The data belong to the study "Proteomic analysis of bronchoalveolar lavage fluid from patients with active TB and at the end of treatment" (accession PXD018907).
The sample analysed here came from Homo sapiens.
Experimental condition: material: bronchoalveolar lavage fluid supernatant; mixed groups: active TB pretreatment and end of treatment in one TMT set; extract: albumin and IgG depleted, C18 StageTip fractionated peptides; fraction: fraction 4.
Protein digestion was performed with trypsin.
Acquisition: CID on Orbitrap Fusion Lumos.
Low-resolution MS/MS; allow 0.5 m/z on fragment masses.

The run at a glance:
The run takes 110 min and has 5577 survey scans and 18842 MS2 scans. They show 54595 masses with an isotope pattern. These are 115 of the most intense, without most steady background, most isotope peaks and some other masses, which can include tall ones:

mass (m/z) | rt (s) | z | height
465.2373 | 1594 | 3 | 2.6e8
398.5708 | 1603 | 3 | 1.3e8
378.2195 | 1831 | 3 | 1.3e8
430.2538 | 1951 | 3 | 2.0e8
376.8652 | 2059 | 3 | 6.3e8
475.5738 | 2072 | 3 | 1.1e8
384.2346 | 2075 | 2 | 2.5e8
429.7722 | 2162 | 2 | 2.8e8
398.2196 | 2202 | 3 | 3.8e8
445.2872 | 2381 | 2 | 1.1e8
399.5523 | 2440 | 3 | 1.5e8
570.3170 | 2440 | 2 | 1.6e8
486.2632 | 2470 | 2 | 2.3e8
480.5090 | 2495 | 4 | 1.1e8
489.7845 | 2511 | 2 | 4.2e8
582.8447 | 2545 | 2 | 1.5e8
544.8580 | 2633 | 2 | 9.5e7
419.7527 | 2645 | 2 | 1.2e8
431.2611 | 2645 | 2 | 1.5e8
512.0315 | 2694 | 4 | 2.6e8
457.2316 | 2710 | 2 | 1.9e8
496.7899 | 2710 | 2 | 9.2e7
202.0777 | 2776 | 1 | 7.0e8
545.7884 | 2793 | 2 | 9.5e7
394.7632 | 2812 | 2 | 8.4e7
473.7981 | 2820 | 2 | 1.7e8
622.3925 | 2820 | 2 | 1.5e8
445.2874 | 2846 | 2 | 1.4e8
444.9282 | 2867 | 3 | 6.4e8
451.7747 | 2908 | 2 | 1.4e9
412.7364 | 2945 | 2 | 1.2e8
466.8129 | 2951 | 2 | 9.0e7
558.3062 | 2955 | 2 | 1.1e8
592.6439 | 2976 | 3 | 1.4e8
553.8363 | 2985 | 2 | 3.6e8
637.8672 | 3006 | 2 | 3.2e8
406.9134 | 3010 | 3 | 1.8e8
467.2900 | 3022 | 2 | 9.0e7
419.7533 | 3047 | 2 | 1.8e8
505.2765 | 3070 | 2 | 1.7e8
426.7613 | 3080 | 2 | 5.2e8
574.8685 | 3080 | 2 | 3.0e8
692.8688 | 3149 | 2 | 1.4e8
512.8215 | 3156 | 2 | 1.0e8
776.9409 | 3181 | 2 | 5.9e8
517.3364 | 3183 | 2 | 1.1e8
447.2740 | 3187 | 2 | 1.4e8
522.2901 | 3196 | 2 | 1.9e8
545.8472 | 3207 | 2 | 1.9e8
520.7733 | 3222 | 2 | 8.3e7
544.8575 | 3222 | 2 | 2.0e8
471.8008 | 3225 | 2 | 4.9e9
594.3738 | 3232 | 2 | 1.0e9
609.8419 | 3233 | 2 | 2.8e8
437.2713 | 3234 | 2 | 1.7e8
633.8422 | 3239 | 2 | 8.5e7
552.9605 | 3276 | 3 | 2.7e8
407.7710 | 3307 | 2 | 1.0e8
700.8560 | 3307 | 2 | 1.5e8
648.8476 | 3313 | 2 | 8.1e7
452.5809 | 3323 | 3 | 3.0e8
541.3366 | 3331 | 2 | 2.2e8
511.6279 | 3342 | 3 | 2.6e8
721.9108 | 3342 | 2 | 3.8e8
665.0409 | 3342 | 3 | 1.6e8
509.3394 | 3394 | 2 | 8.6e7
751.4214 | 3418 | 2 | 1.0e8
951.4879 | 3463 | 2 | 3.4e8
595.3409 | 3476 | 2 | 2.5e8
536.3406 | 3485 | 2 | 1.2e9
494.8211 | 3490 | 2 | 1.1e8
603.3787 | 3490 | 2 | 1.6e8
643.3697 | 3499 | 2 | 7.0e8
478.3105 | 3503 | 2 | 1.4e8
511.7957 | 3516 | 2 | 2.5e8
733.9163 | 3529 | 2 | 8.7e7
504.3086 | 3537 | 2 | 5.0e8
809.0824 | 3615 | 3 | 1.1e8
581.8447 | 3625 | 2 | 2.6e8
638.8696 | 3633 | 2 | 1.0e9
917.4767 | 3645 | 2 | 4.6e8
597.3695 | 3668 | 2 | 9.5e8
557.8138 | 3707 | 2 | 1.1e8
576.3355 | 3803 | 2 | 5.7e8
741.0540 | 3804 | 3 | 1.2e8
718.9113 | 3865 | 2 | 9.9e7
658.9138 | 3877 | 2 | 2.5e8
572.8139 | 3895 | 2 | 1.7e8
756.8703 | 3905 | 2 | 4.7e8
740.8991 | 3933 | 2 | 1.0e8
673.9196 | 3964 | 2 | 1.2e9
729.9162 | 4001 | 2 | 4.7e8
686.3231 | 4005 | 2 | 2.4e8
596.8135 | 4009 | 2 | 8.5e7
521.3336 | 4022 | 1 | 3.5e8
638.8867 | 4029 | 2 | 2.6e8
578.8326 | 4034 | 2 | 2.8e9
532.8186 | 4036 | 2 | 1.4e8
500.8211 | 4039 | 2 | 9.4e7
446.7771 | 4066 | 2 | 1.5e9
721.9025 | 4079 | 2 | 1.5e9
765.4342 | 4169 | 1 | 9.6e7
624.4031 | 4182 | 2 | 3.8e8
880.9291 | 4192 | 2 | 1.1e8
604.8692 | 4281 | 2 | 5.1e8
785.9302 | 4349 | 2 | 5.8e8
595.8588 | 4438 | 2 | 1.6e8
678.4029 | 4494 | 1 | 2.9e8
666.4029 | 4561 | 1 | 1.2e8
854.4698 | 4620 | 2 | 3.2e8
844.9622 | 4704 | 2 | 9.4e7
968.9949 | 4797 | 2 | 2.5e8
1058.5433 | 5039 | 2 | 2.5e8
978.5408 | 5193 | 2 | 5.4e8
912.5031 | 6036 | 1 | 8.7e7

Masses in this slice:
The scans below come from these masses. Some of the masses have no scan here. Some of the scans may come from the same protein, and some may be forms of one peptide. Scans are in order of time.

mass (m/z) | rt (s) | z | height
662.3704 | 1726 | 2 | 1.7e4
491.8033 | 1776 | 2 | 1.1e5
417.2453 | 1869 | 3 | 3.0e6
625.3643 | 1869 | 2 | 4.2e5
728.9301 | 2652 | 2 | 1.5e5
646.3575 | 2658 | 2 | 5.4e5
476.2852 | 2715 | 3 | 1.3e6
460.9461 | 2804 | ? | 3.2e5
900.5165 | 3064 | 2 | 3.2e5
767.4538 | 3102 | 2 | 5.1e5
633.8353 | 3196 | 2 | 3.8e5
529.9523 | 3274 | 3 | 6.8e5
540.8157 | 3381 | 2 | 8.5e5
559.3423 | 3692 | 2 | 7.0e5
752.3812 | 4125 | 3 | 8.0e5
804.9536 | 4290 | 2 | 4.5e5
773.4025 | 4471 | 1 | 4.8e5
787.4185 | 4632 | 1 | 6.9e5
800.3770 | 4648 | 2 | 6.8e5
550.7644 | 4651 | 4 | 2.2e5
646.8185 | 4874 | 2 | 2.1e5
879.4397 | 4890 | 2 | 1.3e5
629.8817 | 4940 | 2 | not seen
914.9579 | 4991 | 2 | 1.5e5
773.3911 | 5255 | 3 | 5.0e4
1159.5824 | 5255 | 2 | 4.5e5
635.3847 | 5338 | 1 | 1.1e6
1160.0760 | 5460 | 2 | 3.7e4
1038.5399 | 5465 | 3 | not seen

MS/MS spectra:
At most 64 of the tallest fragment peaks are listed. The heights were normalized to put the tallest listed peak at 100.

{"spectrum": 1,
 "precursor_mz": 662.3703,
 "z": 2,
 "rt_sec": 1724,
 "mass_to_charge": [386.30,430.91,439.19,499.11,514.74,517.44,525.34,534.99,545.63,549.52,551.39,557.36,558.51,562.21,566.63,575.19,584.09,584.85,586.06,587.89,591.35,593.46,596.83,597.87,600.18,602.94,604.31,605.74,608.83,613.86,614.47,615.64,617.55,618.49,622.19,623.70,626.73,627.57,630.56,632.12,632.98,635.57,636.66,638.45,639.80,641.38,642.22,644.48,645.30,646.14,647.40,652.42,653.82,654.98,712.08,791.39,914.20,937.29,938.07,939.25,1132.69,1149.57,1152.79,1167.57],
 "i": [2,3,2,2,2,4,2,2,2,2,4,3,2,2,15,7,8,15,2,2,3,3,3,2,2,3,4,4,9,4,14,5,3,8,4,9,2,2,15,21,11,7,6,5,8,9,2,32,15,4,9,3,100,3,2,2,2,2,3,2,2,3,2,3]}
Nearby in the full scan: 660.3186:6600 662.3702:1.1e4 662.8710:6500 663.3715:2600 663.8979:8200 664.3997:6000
Annotation:
653.82,precursor-H2O^2+
575.19,y5
557.36,y5-H2O
1149.57,b8
386.30,b1
Matches: {"(+229.16)-RLSYQGQSR": "95%"}

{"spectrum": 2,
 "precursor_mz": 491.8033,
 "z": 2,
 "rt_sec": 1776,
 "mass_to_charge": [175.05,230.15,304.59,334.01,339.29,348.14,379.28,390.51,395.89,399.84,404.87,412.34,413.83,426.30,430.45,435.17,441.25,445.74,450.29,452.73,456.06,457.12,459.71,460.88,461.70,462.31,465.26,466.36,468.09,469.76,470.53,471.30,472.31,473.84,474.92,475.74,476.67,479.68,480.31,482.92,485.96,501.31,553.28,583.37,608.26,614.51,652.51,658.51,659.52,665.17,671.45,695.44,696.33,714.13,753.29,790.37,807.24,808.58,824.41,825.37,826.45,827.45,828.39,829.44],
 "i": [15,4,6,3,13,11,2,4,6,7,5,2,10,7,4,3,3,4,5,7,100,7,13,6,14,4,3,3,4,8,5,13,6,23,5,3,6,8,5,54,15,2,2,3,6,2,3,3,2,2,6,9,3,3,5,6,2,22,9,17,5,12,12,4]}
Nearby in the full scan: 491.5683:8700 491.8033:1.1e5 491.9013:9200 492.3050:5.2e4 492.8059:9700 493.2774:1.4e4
Annotation:
482.92,precursor-H2O^2+
808.58,b6
175.05,y1
471.30,b3
348.14,b5^2+
695.44,b5
608.26,b4
790.37,b6-H2O
472.31,b3 iso1
583.37,y5
Matches: {"(+229.16)-GLAHSIR": "95%"}

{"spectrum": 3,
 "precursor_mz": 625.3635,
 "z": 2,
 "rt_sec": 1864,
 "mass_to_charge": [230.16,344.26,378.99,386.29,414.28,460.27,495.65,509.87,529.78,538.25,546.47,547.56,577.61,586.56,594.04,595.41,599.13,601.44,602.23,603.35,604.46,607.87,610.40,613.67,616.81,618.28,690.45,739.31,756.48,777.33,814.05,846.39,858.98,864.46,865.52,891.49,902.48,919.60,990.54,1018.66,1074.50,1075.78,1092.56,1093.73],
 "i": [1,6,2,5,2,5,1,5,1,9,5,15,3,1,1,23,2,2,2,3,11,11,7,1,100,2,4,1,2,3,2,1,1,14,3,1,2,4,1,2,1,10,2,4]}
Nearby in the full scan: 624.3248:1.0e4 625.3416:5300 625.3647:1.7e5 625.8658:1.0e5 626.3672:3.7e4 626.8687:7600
Annotation:
616.81,precursor-H2O^2+
864.46,y8
1075.78,b8
538.25,b8^2+
509.87,b7^2+
460.27,b6^2+
386.29,b1
919.60,b6
690.45,y6
865.52,y8 iso1
777.33,y7
1018.66,b7
902.48,b6-NH3
756.48,b5
Matches: {"(+229.16)-RSSPVYVGR": "99%"}

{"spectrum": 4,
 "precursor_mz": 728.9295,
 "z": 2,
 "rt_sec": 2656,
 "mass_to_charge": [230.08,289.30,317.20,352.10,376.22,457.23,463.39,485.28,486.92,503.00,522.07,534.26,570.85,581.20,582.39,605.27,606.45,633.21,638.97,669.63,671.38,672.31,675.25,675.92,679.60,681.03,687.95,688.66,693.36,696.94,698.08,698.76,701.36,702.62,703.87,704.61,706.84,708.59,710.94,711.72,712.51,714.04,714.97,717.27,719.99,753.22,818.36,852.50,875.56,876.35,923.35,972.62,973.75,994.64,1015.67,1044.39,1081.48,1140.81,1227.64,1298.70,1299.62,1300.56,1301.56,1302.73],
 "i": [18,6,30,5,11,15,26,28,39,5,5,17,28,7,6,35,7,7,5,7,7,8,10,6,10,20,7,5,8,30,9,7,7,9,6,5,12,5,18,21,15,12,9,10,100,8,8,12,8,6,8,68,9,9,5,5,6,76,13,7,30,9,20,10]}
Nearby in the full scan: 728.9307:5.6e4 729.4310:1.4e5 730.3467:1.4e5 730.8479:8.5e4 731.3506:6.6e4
Annotation:
719.99,precursor-H2O^2+
1140.81,y10
972.62,y8
486.92,y8^2+
605.27,y4
317.20,b1
485.28,b3
570.85,y10^2+
463.39,y2
534.26,y3
457.23,a3
852.50,b7
376.22,y1
973.75,y8 iso1
994.64,b9
923.35,b8
753.22,b6
818.36,y6
875.56,y7
606.45,y4 iso1
289.30,a1
1081.48,b10
704.61,y5
Matches: {"(+229.16)-SPAPGNVAASK(+229.16)": "99%"}

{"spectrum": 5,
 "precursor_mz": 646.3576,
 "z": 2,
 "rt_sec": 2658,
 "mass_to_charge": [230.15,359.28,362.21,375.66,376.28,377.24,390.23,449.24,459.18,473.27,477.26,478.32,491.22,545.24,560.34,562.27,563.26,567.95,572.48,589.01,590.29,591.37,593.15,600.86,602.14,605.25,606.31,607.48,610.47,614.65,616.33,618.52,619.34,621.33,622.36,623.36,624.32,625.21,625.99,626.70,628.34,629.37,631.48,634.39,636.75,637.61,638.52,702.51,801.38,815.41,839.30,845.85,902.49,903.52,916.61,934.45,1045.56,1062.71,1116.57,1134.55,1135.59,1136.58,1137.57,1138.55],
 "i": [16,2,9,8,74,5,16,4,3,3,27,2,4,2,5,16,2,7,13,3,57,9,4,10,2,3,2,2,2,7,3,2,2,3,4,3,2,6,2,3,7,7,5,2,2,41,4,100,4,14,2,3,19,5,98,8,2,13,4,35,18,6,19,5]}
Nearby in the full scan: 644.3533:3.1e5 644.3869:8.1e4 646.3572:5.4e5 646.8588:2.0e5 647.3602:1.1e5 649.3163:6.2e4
Annotation:
702.51,y4
916.61,b6
376.28,y1
590.29,b3
637.61,precursor-H2O^2+
477.26,b2
902.49,y6
562.27,a3
390.23,b1
815.41,y5
362.21,a1
591.37,b3 iso1
903.52,y6 iso1
377.24,y1 iso1
491.22,y2
801.38,b5
449.24,a2
473.27,y2-H2O
459.18,b2-H2O
605.25,y3
359.28,y1-NH3
478.32,b2 iso1
Matches: {"(+229.16)-C(+57.02)SLPNDK(+229.16)": "99%"}

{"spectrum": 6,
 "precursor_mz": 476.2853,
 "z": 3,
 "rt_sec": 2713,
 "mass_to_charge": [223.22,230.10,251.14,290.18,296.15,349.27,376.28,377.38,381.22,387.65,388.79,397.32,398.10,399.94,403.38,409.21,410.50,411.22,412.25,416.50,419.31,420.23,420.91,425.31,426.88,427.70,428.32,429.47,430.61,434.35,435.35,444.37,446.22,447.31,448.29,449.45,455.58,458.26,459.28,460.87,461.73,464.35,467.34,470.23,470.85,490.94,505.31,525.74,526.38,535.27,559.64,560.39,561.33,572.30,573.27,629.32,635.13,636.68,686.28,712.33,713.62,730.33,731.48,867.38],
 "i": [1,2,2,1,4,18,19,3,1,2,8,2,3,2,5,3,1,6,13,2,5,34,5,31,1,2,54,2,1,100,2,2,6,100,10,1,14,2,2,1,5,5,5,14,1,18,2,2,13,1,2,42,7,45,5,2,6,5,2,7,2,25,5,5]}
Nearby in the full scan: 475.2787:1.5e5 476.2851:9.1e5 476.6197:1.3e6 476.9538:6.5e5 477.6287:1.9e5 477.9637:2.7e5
Annotation:
447.31,y2
434.35,b6^2+
428.32,y6^2+
572.30,b3
560.39,y3
425.31,b6-H2O^2+
730.33,b5
376.28,y1
349.27,y4^2+
490.94,b7^2+
470.23,precursor-H2O^3+
526.38,b8^2+
448.29,y2 iso1
561.33,y3 iso1
712.33,b5-H2O
867.38,b6
573.27,b3 iso1
731.48,b5 iso1
377.38,y1 iso1
629.32,b4
Matches: {"(+229.16)-NIDGTHIAK(+229.16)": "99%"}

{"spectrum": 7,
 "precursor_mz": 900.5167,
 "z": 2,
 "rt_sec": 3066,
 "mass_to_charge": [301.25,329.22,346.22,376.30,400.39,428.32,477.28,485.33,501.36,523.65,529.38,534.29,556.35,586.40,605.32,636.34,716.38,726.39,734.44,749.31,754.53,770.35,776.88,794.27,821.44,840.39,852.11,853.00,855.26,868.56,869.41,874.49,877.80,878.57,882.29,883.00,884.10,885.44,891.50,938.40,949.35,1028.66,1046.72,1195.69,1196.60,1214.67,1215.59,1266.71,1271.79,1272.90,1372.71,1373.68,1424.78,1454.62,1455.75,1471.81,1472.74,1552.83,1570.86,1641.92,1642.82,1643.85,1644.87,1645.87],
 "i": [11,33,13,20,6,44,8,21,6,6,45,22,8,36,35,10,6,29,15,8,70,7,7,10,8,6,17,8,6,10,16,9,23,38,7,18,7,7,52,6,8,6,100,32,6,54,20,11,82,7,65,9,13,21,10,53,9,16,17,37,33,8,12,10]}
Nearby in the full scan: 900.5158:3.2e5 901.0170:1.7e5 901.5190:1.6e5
Annotation:
1046.72,y8
1271.79,y11
754.53,b6
1372.71,y12
1214.67,y10
1471.81,y13
891.50,precursor-H2O^2+
529.38,b3
428.32,b2
586.40,b4
605.32,y4
329.22,b1
1195.69,b10
726.39,a6
534.29,y3
376.30,y1
1215.59,y10 iso1
734.44,y5
1424.78,b13
301.25,a1
1266.71,b11
636.34,y11^2+
1373.68,y12 iso1
1472.74,y13 iso1
477.28,y2
1272.90,y11 iso1
1028.66,y8-H2O
400.39,a2
501.36,a3
716.38,y5-H2O
Matches: {"(+229.16)-VVTGPAPSQEAGTK(+229.16)": "99%"}

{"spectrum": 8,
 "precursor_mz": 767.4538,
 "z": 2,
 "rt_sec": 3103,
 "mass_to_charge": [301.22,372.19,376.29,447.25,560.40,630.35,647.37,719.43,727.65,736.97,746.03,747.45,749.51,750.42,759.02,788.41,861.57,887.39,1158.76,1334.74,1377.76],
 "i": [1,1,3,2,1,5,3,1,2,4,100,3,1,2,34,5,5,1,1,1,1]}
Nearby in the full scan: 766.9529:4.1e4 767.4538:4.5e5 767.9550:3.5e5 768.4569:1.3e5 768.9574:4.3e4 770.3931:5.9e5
Annotation:
861.57,y6
788.41,b6
630.35,y4-NH3
647.37,y4
376.29,y1
447.25,y2
1158.76,b10
301.22,b1
887.39,b7
560.40,y3
Matches: {"(+229.16)-AAGSR(+0.98)DVSLAK(+229.16)": "90%"}

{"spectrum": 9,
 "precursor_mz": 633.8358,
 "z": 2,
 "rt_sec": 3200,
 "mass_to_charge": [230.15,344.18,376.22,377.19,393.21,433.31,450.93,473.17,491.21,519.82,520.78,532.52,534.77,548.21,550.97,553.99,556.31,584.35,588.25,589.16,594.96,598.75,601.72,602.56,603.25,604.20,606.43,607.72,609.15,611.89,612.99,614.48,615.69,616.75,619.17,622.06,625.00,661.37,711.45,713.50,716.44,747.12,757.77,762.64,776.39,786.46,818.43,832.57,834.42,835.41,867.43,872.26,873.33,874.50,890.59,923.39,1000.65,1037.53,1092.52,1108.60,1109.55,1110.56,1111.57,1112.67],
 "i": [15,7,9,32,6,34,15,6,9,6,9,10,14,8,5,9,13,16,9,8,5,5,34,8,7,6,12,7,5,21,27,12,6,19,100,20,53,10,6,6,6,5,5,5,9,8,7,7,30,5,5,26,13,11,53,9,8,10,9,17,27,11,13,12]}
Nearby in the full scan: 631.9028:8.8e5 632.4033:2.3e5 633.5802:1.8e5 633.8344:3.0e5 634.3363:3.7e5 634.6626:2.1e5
Annotation:
890.59,b7
625.00,precursor-H2O^2+
377.19,y3
606.43,y6
661.37,b4
1092.52,b9
776.39,y8
491.21,b2
923.39,y9
548.21,b3
344.18,b1
Matches: {"(+229.16)-NFGIGGDTTR": "99%"}

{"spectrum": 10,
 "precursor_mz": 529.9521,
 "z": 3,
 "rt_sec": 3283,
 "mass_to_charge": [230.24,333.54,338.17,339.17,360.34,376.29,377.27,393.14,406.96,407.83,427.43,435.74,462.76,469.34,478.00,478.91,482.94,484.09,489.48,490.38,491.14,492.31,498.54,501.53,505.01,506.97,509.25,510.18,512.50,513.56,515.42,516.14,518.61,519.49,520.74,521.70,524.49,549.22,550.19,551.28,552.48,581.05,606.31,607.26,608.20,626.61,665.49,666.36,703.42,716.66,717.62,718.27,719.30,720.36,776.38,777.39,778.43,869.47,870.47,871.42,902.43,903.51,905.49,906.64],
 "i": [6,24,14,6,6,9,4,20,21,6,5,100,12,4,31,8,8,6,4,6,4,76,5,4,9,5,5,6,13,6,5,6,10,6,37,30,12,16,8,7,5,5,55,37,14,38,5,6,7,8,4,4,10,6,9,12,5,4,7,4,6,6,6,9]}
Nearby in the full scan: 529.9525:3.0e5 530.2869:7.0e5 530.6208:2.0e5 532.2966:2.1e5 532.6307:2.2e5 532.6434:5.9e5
Relative to scan 9, this peptide measures about 321.18 Da heavier. Recurring here: scan 9's y8. Moved by the same mass: scan 9's b1 to 665.49 (b4 here), b3 to 869.47 (b6 here).
Annotation:
435.74,b6^2+
492.31,y4
606.31,y6 or b10^2+
520.74,b8^2+
333.54,b4^2+
406.96,b5^2+
549.22,y5
719.30,y7
776.38,y8
720.36,y7 iso1
665.49,b4
869.47,b6
Matches: {"(+229.16)-HALNFGIGGDTTR": "99%"}

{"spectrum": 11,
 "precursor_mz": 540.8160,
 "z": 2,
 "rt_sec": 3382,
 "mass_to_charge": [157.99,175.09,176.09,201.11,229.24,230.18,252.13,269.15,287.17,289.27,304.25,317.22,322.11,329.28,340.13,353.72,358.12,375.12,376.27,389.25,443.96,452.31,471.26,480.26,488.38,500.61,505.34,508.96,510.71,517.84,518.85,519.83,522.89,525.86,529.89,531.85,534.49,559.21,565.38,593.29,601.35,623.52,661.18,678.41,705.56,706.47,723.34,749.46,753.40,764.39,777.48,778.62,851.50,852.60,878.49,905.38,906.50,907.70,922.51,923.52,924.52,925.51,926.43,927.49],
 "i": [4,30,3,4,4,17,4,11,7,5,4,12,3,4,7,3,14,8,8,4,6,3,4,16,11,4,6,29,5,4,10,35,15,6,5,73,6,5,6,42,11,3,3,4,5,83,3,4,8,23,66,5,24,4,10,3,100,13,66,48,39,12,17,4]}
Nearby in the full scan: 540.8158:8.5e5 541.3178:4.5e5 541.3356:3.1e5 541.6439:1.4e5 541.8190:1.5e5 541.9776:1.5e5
Annotation:
906.50,b6
706.47,b4
531.85,precursor-H2O^2+
777.48,b5
593.29,b3
175.09,y1
764.39,y6
480.26,b2
358.12,y3-NH3
317.22,b1
488.38,y4
601.35,y5
878.49,a6
375.12,y3
287.17,y2-NH3
565.38,a3
778.62,b5 iso1
289.27,a1
157.99,y1-NH3
678.41,a4
304.25,y2
749.46,a5
471.26,y4-NH3
452.31,a2
Matches: {"(+229.16)-SYLLAER": "99%"}

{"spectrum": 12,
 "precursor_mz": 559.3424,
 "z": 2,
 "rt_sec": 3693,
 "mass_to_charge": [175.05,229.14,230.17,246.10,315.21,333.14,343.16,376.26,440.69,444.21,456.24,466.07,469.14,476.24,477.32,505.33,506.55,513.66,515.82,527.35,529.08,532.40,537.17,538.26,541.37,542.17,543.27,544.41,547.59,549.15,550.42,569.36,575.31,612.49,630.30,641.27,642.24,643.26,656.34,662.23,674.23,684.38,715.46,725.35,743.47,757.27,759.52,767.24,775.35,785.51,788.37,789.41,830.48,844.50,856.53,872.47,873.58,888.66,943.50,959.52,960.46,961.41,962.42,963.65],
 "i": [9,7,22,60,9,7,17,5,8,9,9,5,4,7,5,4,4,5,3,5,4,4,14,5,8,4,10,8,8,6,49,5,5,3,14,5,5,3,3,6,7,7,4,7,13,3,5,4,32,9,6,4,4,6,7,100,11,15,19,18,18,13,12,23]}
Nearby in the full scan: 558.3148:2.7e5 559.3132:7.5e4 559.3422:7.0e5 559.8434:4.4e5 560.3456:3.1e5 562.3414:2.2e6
Annotation:
872.47,b6
246.10,y2
550.42,precursor-H2O^2+
775.35,y7
943.50,b7
343.16,b1
630.30,b4
743.47,b5
873.58,b6 iso1
543.27,b3
175.05,y1
315.21,a1
444.21,b2
674.23,y6
725.35,b5-H2O
229.14,y2-NH3
844.50,a6
575.31,y5
715.46,a5
656.34,y6-H2O
757.27,y7-H2O
Matches: {"(+229.16)-LTVSIEAR": "99%"}

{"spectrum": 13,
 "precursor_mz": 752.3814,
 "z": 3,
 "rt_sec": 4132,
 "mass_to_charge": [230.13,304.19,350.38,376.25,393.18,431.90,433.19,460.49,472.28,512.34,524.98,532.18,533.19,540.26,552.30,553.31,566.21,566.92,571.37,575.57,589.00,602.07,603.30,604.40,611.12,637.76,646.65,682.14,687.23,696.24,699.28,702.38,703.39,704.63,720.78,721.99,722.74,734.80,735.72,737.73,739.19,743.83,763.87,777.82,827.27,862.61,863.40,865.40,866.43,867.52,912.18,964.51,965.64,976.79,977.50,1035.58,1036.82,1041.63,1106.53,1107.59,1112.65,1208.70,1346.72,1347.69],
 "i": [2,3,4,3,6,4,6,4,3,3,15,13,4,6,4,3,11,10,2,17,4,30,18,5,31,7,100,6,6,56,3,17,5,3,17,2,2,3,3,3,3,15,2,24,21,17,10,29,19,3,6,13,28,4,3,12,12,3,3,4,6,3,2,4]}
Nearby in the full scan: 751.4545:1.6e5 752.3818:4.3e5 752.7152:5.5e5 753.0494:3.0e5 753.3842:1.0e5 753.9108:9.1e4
Annotation:
646.65,b10^2+
696.24,b11^2+
611.12,b9^2+
602.07,b9-H2O^2+
865.40,y7
777.82,b12^2+
827.27,b13^2+
866.43,y7 iso1
603.30,y5
575.57,b8^2+
862.61,b14^2+
702.38,y6
524.98,b7^2+
964.51,y8
532.18,y4
1035.58,y9
433.19,y3
703.39,y6 iso1
533.19,y4 iso1
350.38,b4^2+
552.30,b3
431.90,b5^2+
1106.53,y10
699.28,b4
304.19,y2
Matches: {"(+229.16)-QGHFYGETAAVYVAVEER": "99%"}

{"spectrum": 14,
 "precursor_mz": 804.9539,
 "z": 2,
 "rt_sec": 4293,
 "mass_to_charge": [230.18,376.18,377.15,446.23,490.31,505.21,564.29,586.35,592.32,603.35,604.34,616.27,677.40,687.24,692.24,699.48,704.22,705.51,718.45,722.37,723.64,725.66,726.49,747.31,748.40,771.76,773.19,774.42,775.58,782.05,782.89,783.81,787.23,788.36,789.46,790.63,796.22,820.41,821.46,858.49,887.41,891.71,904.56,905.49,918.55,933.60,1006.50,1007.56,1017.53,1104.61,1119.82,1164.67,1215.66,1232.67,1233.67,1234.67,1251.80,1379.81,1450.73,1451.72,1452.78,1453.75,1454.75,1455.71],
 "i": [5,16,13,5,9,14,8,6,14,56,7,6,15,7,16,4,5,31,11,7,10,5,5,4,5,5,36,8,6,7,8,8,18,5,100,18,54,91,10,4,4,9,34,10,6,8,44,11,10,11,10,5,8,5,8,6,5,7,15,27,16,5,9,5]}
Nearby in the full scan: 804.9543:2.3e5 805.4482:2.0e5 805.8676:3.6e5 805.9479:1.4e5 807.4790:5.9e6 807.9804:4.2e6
Annotation:
796.22,precursor-H2O^2+
376.18,y1
505.21,b2
377.15,b1
1104.61,y8
718.45,y4
1233.67,b9
1215.66,y9-NH3 or b9-H2O
918.55,y6
1234.67,b9 iso1
1232.67,y9
Matches: {"(+229.16)-M(+15.99)QVSSLNEVK(+229.16)": "85%"}

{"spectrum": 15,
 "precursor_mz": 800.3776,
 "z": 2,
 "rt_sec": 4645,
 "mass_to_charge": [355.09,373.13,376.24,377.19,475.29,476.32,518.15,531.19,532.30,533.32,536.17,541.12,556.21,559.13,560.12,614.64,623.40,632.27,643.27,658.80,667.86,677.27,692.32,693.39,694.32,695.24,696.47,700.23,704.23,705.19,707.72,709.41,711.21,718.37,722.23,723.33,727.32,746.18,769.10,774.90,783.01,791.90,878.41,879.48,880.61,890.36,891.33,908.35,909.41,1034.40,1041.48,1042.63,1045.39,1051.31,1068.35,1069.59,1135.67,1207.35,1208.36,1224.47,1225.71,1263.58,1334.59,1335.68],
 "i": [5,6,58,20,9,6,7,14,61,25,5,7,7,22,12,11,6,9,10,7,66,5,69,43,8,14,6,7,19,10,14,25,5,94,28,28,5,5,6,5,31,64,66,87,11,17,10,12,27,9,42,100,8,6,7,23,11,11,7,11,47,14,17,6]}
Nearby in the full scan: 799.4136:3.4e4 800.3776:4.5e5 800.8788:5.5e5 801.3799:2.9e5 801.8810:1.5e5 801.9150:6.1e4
Annotation:
692.32,y4
878.41,y5
532.30,y3
376.24,y1
1041.48,y6
722.23,b6
533.32,y3 iso1
559.13,b5
377.19,y1 iso1
704.23,b6-H2O
890.36,b7-H2O
531.19,a5
908.35,b7
1224.47,b10
705.19,b6-H2O iso1
891.33,b7-H2O iso1
643.27,y8^2+
475.29,y2
1068.35,b8
541.12,b5-H2O
373.13,b4
1051.31,b8-NH3
355.09,b4-H2O
Matches: {"ADEGWYWC(+57.02)GVK(+229.16)": "99%"}

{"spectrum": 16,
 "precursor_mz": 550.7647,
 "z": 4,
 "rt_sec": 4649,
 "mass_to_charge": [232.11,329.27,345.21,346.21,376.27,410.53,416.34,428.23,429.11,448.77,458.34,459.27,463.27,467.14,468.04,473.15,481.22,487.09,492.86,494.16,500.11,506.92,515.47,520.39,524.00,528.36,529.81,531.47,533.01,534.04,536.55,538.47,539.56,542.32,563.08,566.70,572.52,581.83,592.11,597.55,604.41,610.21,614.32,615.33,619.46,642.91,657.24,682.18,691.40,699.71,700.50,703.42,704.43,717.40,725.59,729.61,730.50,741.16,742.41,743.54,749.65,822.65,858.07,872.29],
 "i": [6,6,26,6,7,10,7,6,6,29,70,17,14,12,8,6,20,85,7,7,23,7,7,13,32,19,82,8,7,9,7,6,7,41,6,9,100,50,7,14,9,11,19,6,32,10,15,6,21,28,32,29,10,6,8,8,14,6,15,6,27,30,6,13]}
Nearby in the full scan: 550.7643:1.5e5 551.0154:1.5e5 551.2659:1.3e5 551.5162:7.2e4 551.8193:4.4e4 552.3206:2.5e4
Annotation:
458.34,y4
822.65,b13^2+
703.42,b5
699.71,y12^2+
749.65,y13^2+
345.21,y3
614.32,y6
459.27,y4 iso1
742.41,y7
642.91,y11^2+
704.43,b5 iso1
515.47,b3
743.54,y7 iso1
428.23,b2
615.33,y6 iso1
232.11,y2
329.27,b1
Matches: {"(+229.16)-VVSGMVNC(+57.02)NDDQGVLLGR + a calcium ion in place of two protons (+37.947 Da) (site open)": "90%"}

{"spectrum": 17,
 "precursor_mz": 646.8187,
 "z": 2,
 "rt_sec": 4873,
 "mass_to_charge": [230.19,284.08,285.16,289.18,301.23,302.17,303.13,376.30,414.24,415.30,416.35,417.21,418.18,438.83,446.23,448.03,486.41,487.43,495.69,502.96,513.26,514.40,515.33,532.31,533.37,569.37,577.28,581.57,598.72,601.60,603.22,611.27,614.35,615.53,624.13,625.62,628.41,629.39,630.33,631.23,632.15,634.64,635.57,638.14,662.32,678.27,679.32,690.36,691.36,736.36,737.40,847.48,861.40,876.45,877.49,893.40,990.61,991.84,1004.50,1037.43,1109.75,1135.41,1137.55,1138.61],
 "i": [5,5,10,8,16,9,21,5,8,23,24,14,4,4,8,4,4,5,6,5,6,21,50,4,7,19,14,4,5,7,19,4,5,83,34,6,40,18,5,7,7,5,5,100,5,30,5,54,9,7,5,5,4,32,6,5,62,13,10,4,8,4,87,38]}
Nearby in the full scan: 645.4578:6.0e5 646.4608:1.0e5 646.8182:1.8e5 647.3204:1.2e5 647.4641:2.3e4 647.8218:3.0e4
Annotation:
638.14,precursor-H2O^2+
1137.55,b7
990.61,b6
690.36,b4
1138.61,b7 iso1
876.45,b5
303.13,y2
603.22,y4
577.28,b3
417.21,y3
285.16,y2-H2O
691.36,b4 iso1
289.18,a1
446.23,b2
877.49,b5 iso1
662.32,a4
847.48,y6
Matches: {"(+229.16)-SEMIWNFH": "99%"}

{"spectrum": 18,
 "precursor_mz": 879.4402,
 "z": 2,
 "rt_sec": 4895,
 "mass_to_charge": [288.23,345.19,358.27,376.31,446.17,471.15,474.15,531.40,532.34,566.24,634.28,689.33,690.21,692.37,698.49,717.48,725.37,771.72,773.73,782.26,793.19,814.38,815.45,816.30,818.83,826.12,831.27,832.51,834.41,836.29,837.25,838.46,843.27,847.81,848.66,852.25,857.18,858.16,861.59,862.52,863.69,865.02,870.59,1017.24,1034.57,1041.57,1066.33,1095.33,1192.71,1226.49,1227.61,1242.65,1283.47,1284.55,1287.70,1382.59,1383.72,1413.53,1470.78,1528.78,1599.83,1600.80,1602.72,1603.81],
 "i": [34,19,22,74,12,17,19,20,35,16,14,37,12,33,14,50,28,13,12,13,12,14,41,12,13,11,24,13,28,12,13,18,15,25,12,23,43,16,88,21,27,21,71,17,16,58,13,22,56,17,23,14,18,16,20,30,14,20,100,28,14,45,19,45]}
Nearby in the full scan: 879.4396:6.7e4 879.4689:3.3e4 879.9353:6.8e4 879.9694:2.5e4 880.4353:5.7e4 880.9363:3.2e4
Relative to scan 15, this peptide measures about 158.13 Da heavier. Shared peaks include scan 15's y1, y3, y4 and y6. Moved by the same mass: that scan's b4 to 531.40 (b3 here), b5 to 717.48 (b4 here), b7 to 1066.33 (b6 here), b8 to 1226.49 (b7 here), b10 to 1382.59 (b9 here).
Annotation:
376.31,y1
870.59,precursor-H2O^2+
1041.57,y6
717.48,b4
689.33,a4
532.34,y3
692.37,y4
1382.59,b9
1227.61,y7
358.27,y1-H2O
1413.53,y9
531.40,b3
474.15,b2
345.19,b1
1283.47,b8
1226.49,b7
1383.72,b9 iso1
698.49,y9-H2O^2+
1066.33,b6
446.17,a2
Matches: {"(+229.16)-DEGWYWC(+57.02)GVK(+229.16)": "99%"}

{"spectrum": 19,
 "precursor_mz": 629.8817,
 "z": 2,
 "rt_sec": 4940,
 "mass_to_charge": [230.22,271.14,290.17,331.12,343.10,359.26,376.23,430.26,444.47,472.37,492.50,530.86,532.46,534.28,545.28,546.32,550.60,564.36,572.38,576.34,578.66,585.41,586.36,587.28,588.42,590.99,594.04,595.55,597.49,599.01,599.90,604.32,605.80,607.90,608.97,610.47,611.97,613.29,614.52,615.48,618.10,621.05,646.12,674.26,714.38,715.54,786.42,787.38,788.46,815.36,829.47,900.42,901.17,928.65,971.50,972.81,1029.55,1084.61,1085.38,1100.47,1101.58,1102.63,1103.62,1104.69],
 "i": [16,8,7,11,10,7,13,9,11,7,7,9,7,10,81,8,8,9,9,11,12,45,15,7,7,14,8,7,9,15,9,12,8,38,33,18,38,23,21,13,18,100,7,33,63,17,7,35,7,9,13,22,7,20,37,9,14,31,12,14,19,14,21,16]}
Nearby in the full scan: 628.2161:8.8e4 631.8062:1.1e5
Annotation:
621.05,precursor-H2O^2+
545.28,b3
714.38,y6
585.41,y5
971.50,b7
787.38,b5
674.26,b4
1084.61,b8
900.42,b6
715.54,y6 iso1
586.36,y5 iso1
829.47,y7
331.12,b1
430.26,b2
271.14,y2-NH3
546.32,b3 iso1
359.26,y3
472.37,y4
788.46,b5 iso1
Matches: {"(+229.16)-TVDELLAIR": "99%"}

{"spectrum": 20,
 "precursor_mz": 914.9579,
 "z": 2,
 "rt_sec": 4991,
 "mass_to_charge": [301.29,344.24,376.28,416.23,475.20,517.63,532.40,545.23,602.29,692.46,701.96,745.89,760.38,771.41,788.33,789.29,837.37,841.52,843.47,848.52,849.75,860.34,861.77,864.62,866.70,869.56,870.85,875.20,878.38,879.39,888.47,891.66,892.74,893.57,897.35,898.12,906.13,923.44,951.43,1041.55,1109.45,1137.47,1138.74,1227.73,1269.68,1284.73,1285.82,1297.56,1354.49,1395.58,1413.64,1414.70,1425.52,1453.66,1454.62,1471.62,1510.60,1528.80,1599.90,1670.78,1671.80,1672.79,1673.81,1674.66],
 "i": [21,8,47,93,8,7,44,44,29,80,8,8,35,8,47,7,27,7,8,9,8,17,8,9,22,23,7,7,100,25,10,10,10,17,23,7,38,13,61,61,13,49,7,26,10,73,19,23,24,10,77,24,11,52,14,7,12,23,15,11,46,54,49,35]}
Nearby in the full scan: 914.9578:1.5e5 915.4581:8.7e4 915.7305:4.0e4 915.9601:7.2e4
Relative to scan 15, this peptide measures about 229.16 Da heavier. The peaks in common include that scan's y1, y2, y3, y4, y5 and y6. Moved by the same mass: that scan's b4 to 602.29, b5 to 788.33, b6 to 951.43, b7 to 1137.47, b8 to 1297.56.
Annotation:
878.38,y5
416.23,b2
692.46,y4
1413.64,y9
1284.73,y8
1041.55,y6
951.43,b6
1453.66,b10
1137.47,b7
376.28,y1
788.33,b5
532.40,y3
545.23,b3
906.13,precursor-H2O^2+
602.29,b4
1227.73,y7
879.39,y5 iso1
1414.70,y9 iso1
1354.49,b9
1528.80,y10
1297.56,b8
301.29,b1
1285.82,y8 iso1
1454.62,b10 iso1
923.44,a6
1510.60,y10-H2O
1395.58,y9-H2O
475.20,y2
789.29,b5 iso1
Matches: {"(+229.16)-ADEGWYWC(+57.02)GVK(+229.16)": "99%"}

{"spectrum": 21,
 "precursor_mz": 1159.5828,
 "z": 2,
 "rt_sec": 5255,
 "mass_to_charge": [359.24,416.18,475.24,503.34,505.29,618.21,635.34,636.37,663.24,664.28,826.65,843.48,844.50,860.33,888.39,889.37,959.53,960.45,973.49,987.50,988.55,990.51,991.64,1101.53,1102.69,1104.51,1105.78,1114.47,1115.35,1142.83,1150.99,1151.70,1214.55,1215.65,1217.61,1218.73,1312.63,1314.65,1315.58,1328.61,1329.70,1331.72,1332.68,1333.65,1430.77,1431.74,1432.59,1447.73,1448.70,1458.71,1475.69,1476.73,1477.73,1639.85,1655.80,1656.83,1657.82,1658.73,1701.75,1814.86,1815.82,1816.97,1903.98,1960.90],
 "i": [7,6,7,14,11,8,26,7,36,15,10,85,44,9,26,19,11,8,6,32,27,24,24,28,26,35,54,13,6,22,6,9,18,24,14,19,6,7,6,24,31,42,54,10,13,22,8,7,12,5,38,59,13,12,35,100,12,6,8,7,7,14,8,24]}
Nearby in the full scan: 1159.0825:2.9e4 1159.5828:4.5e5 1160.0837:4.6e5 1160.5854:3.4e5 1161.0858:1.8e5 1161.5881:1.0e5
Annotation:
843.48,y7
844.50,y7 iso1
1331.72,y11
1475.69,b11
663.24,b4
1655.80,y14
1104.51,y9
987.50,b7
1101.53,b8
888.39,b6
635.34,a4
990.51,y8
1328.61,b10
889.37,b6 iso1
1214.55,b9
664.28,b4 iso1
503.34,b3
1217.61,y10
1430.77,y12
505.29,y4
959.53,a7
860.33,a6
618.21,y5
1314.65,y11-NH3
1447.73,a11
359.24,b1
475.24,a3
1315.58,y11-NH3 iso1
416.18,b2
973.49,y8-NH3
1458.71,b11-NH3
Matches: {"(+229.16)-EGSC(+57.02)PQVNINFPQLGLC(+57.02)R": "99%"}

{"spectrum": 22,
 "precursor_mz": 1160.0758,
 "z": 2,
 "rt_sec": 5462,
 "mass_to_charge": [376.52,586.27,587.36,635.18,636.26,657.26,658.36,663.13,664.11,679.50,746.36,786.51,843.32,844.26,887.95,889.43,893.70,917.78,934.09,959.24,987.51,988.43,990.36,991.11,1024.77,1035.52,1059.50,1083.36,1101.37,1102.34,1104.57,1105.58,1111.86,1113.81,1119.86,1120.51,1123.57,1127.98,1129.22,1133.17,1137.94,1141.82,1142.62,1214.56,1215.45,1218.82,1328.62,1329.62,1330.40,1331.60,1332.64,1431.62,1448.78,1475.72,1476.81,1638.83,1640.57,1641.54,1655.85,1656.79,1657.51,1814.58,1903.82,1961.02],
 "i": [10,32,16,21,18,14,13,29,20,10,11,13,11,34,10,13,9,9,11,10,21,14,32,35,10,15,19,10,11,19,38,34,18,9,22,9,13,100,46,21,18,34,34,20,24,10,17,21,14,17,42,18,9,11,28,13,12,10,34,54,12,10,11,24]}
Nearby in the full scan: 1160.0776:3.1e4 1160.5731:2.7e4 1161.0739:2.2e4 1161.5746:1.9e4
Compared with scan 21, the neutral mass is about 0.99 Da heavier. The peaks in common include that scan's b4, b7, b8, b9, y7 and y8.
Annotation:
1656.79,y14
1332.64,y11
990.36,y8
663.13,b4
1476.81,b11
1961.02,y17
635.18,a4
1329.62,b10
987.51,b7
1214.56,b9
1431.62,y12
988.43,b7 iso1
843.32,y7
1101.37,b8
1903.82,y16
746.36,y6
1083.36,b8-H2O
1218.82,y10
Matches: {"(+229.16)-EGSC(+57.02)PQVNIN(+0.98)FPQLGLC(+57.02)R": "90%"}

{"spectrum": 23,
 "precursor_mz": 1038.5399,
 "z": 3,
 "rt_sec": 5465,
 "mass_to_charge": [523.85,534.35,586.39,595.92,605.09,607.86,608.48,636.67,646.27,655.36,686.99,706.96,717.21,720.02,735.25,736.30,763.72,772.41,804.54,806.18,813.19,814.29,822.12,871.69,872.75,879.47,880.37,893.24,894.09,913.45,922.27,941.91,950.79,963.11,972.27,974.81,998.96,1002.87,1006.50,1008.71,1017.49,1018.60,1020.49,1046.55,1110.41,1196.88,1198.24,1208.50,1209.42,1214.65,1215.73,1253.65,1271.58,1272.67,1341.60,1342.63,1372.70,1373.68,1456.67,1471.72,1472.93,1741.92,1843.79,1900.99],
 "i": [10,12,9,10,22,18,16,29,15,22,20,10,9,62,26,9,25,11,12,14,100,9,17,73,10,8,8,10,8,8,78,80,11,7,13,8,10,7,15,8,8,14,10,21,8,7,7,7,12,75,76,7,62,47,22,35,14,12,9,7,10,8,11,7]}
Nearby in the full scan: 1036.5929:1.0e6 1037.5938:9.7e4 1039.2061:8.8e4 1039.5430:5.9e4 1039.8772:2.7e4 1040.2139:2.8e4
Relative to scan 7, this peptide measures about 1313.58 Da heavier. Recurring here: that scan's y3, y8, y10, y11, y12 and y13. Moved by the same mass: scan 7's b2 to 1741.92 (b14 here).
Annotation:
813.19,b13-H2O^2+
941.91,b16-H2O^2+
922.27,b15^2+
1214.65,y10
871.69,b14^2+
1271.58,y11
1272.67,y11 iso1
655.36,b10^2+
1046.55,y8
686.99,y12^2+
607.86,y10^2+
822.12,b13^2+
1372.70,y12
534.35,y3
1373.68,y12 iso1
772.41,b12^2+
950.79,b16^2+
523.85,y8^2+
998.96,b17^2+
1456.67,b11
1741.92,b14
1208.50,b9
1253.65,y11-H2O
1471.72,y13
Matches: {"(+229.16)-NYEASVDSLTFSVVTGPAPSQEAGTK(+229.16)": "99%"}

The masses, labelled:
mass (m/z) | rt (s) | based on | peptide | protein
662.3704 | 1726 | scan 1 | (+229.16)-RLSYQGQSR | SARG
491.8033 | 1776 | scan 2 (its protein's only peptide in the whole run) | (+229.16)-GLAHSIR | GSTM2 (rests on one peptide)
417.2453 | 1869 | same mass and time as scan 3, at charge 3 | (+229.16)-RSSPVYVGR | TGM2
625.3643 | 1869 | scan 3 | (+229.16)-RSSPVYVGR | TGM2
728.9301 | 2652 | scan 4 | (+229.16)-SPAPGNVAASK(+229.16) | SARG
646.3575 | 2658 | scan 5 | (+229.16)-C(+57.02)SLPNDK(+229.16) | WFDC2
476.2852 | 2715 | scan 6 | (+229.16)-NIDGTHIAK(+229.16) | GPI
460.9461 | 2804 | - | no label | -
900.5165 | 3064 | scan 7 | (+229.16)-VVTGPAPSQEAGTK(+229.16) | TGM2
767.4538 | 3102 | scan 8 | (+229.16)-AAGSR(+0.98)DVSLAK(+229.16) | PIGR
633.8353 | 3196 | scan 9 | (+229.16)-NFGIGGDTTR | PAFAH1B2
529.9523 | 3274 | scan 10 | (+229.16)-HALNFGIGGDTTR | PAFAH1B2
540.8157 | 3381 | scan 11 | (+229.16)-SYLLAER | TGM2
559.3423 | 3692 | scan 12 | (+229.16)-LTVSIEAR | CPN2
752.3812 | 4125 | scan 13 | (+229.16)-QGHFYGETAAVYVAVEER | PIGR
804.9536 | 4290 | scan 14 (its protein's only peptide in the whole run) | (+229.16)-M(+15.99)QVSSLNEVK(+229.16) | NOL10 (rests on one peptide)
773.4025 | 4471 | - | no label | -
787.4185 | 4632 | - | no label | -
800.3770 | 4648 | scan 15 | ADEGWYWC(+57.02)GVK(+229.16) | PIGR
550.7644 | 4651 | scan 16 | (+229.16)-VVSGMVNC(+57.02)NDDQGVLLGR plus a calcium ion in place of two protons (+37.947 Da), site not determined | TGM2
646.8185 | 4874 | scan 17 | (+229.16)-SEMIWNFH | TGM2
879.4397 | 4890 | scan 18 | (+229.16)-DEGWYWC(+57.02)GVK(+229.16) | PIGR
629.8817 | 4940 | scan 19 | (+229.16)-TVDELLAIR | LAMP2
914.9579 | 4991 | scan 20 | (+229.16)-ADEGWYWC(+57.02)GVK(+229.16) | PIGR
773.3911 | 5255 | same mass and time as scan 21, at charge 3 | (+229.16)-EGSC(+57.02)PQVNINFPQLGLC(+57.02)R | WFDC2
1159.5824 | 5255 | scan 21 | (+229.16)-EGSC(+57.02)PQVNINFPQLGLC(+57.02)R | WFDC2
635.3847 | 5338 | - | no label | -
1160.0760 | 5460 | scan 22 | (+229.16)-EGSC(+57.02)PQVNIN(+0.98)FPQLGLC(+57.02)R | WFDC2
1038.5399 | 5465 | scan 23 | (+229.16)-NYEASVDSLTFSVVTGPAPSQEAGTK(+229.16) | TGM2

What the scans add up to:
- Scans 1 and 4: 2 peptides of Specifically androgen-regulated gene protein (SARG, Q9BW04). These scans cover residues 429-439 and 558-566 of its 601 residues.
- Scans 3, 7, 11, 16, 17 and 23: 6 peptides of Protein-glutamine gamma-glutamyltransferase 2 (TGM2, P21980). These scans cover residues 49-74, 214-240, 328-335 and 574-580 of its 687 residues.
- Scans 5, 21 and 22: 2 peptides of WAP four-disulfide core domain protein 2 (WFDC2, Q14508). These scans cover residues 70-94 of its 124 residues.
- Scans 8, 13, 15, 18 and 20: 4 peptides of Polymeric immunoglobulin receptor (PIGR, P01833). These scans cover residues 537-565 and 567-577 of its 764 residues.
- Scans 9 and 10: 2 peptides of Platelet-activating factor acetylhydrolase IB subunit alpha2 (PAFAH1B2, P68402). These scans cover residues 67-79 of its 229 residues.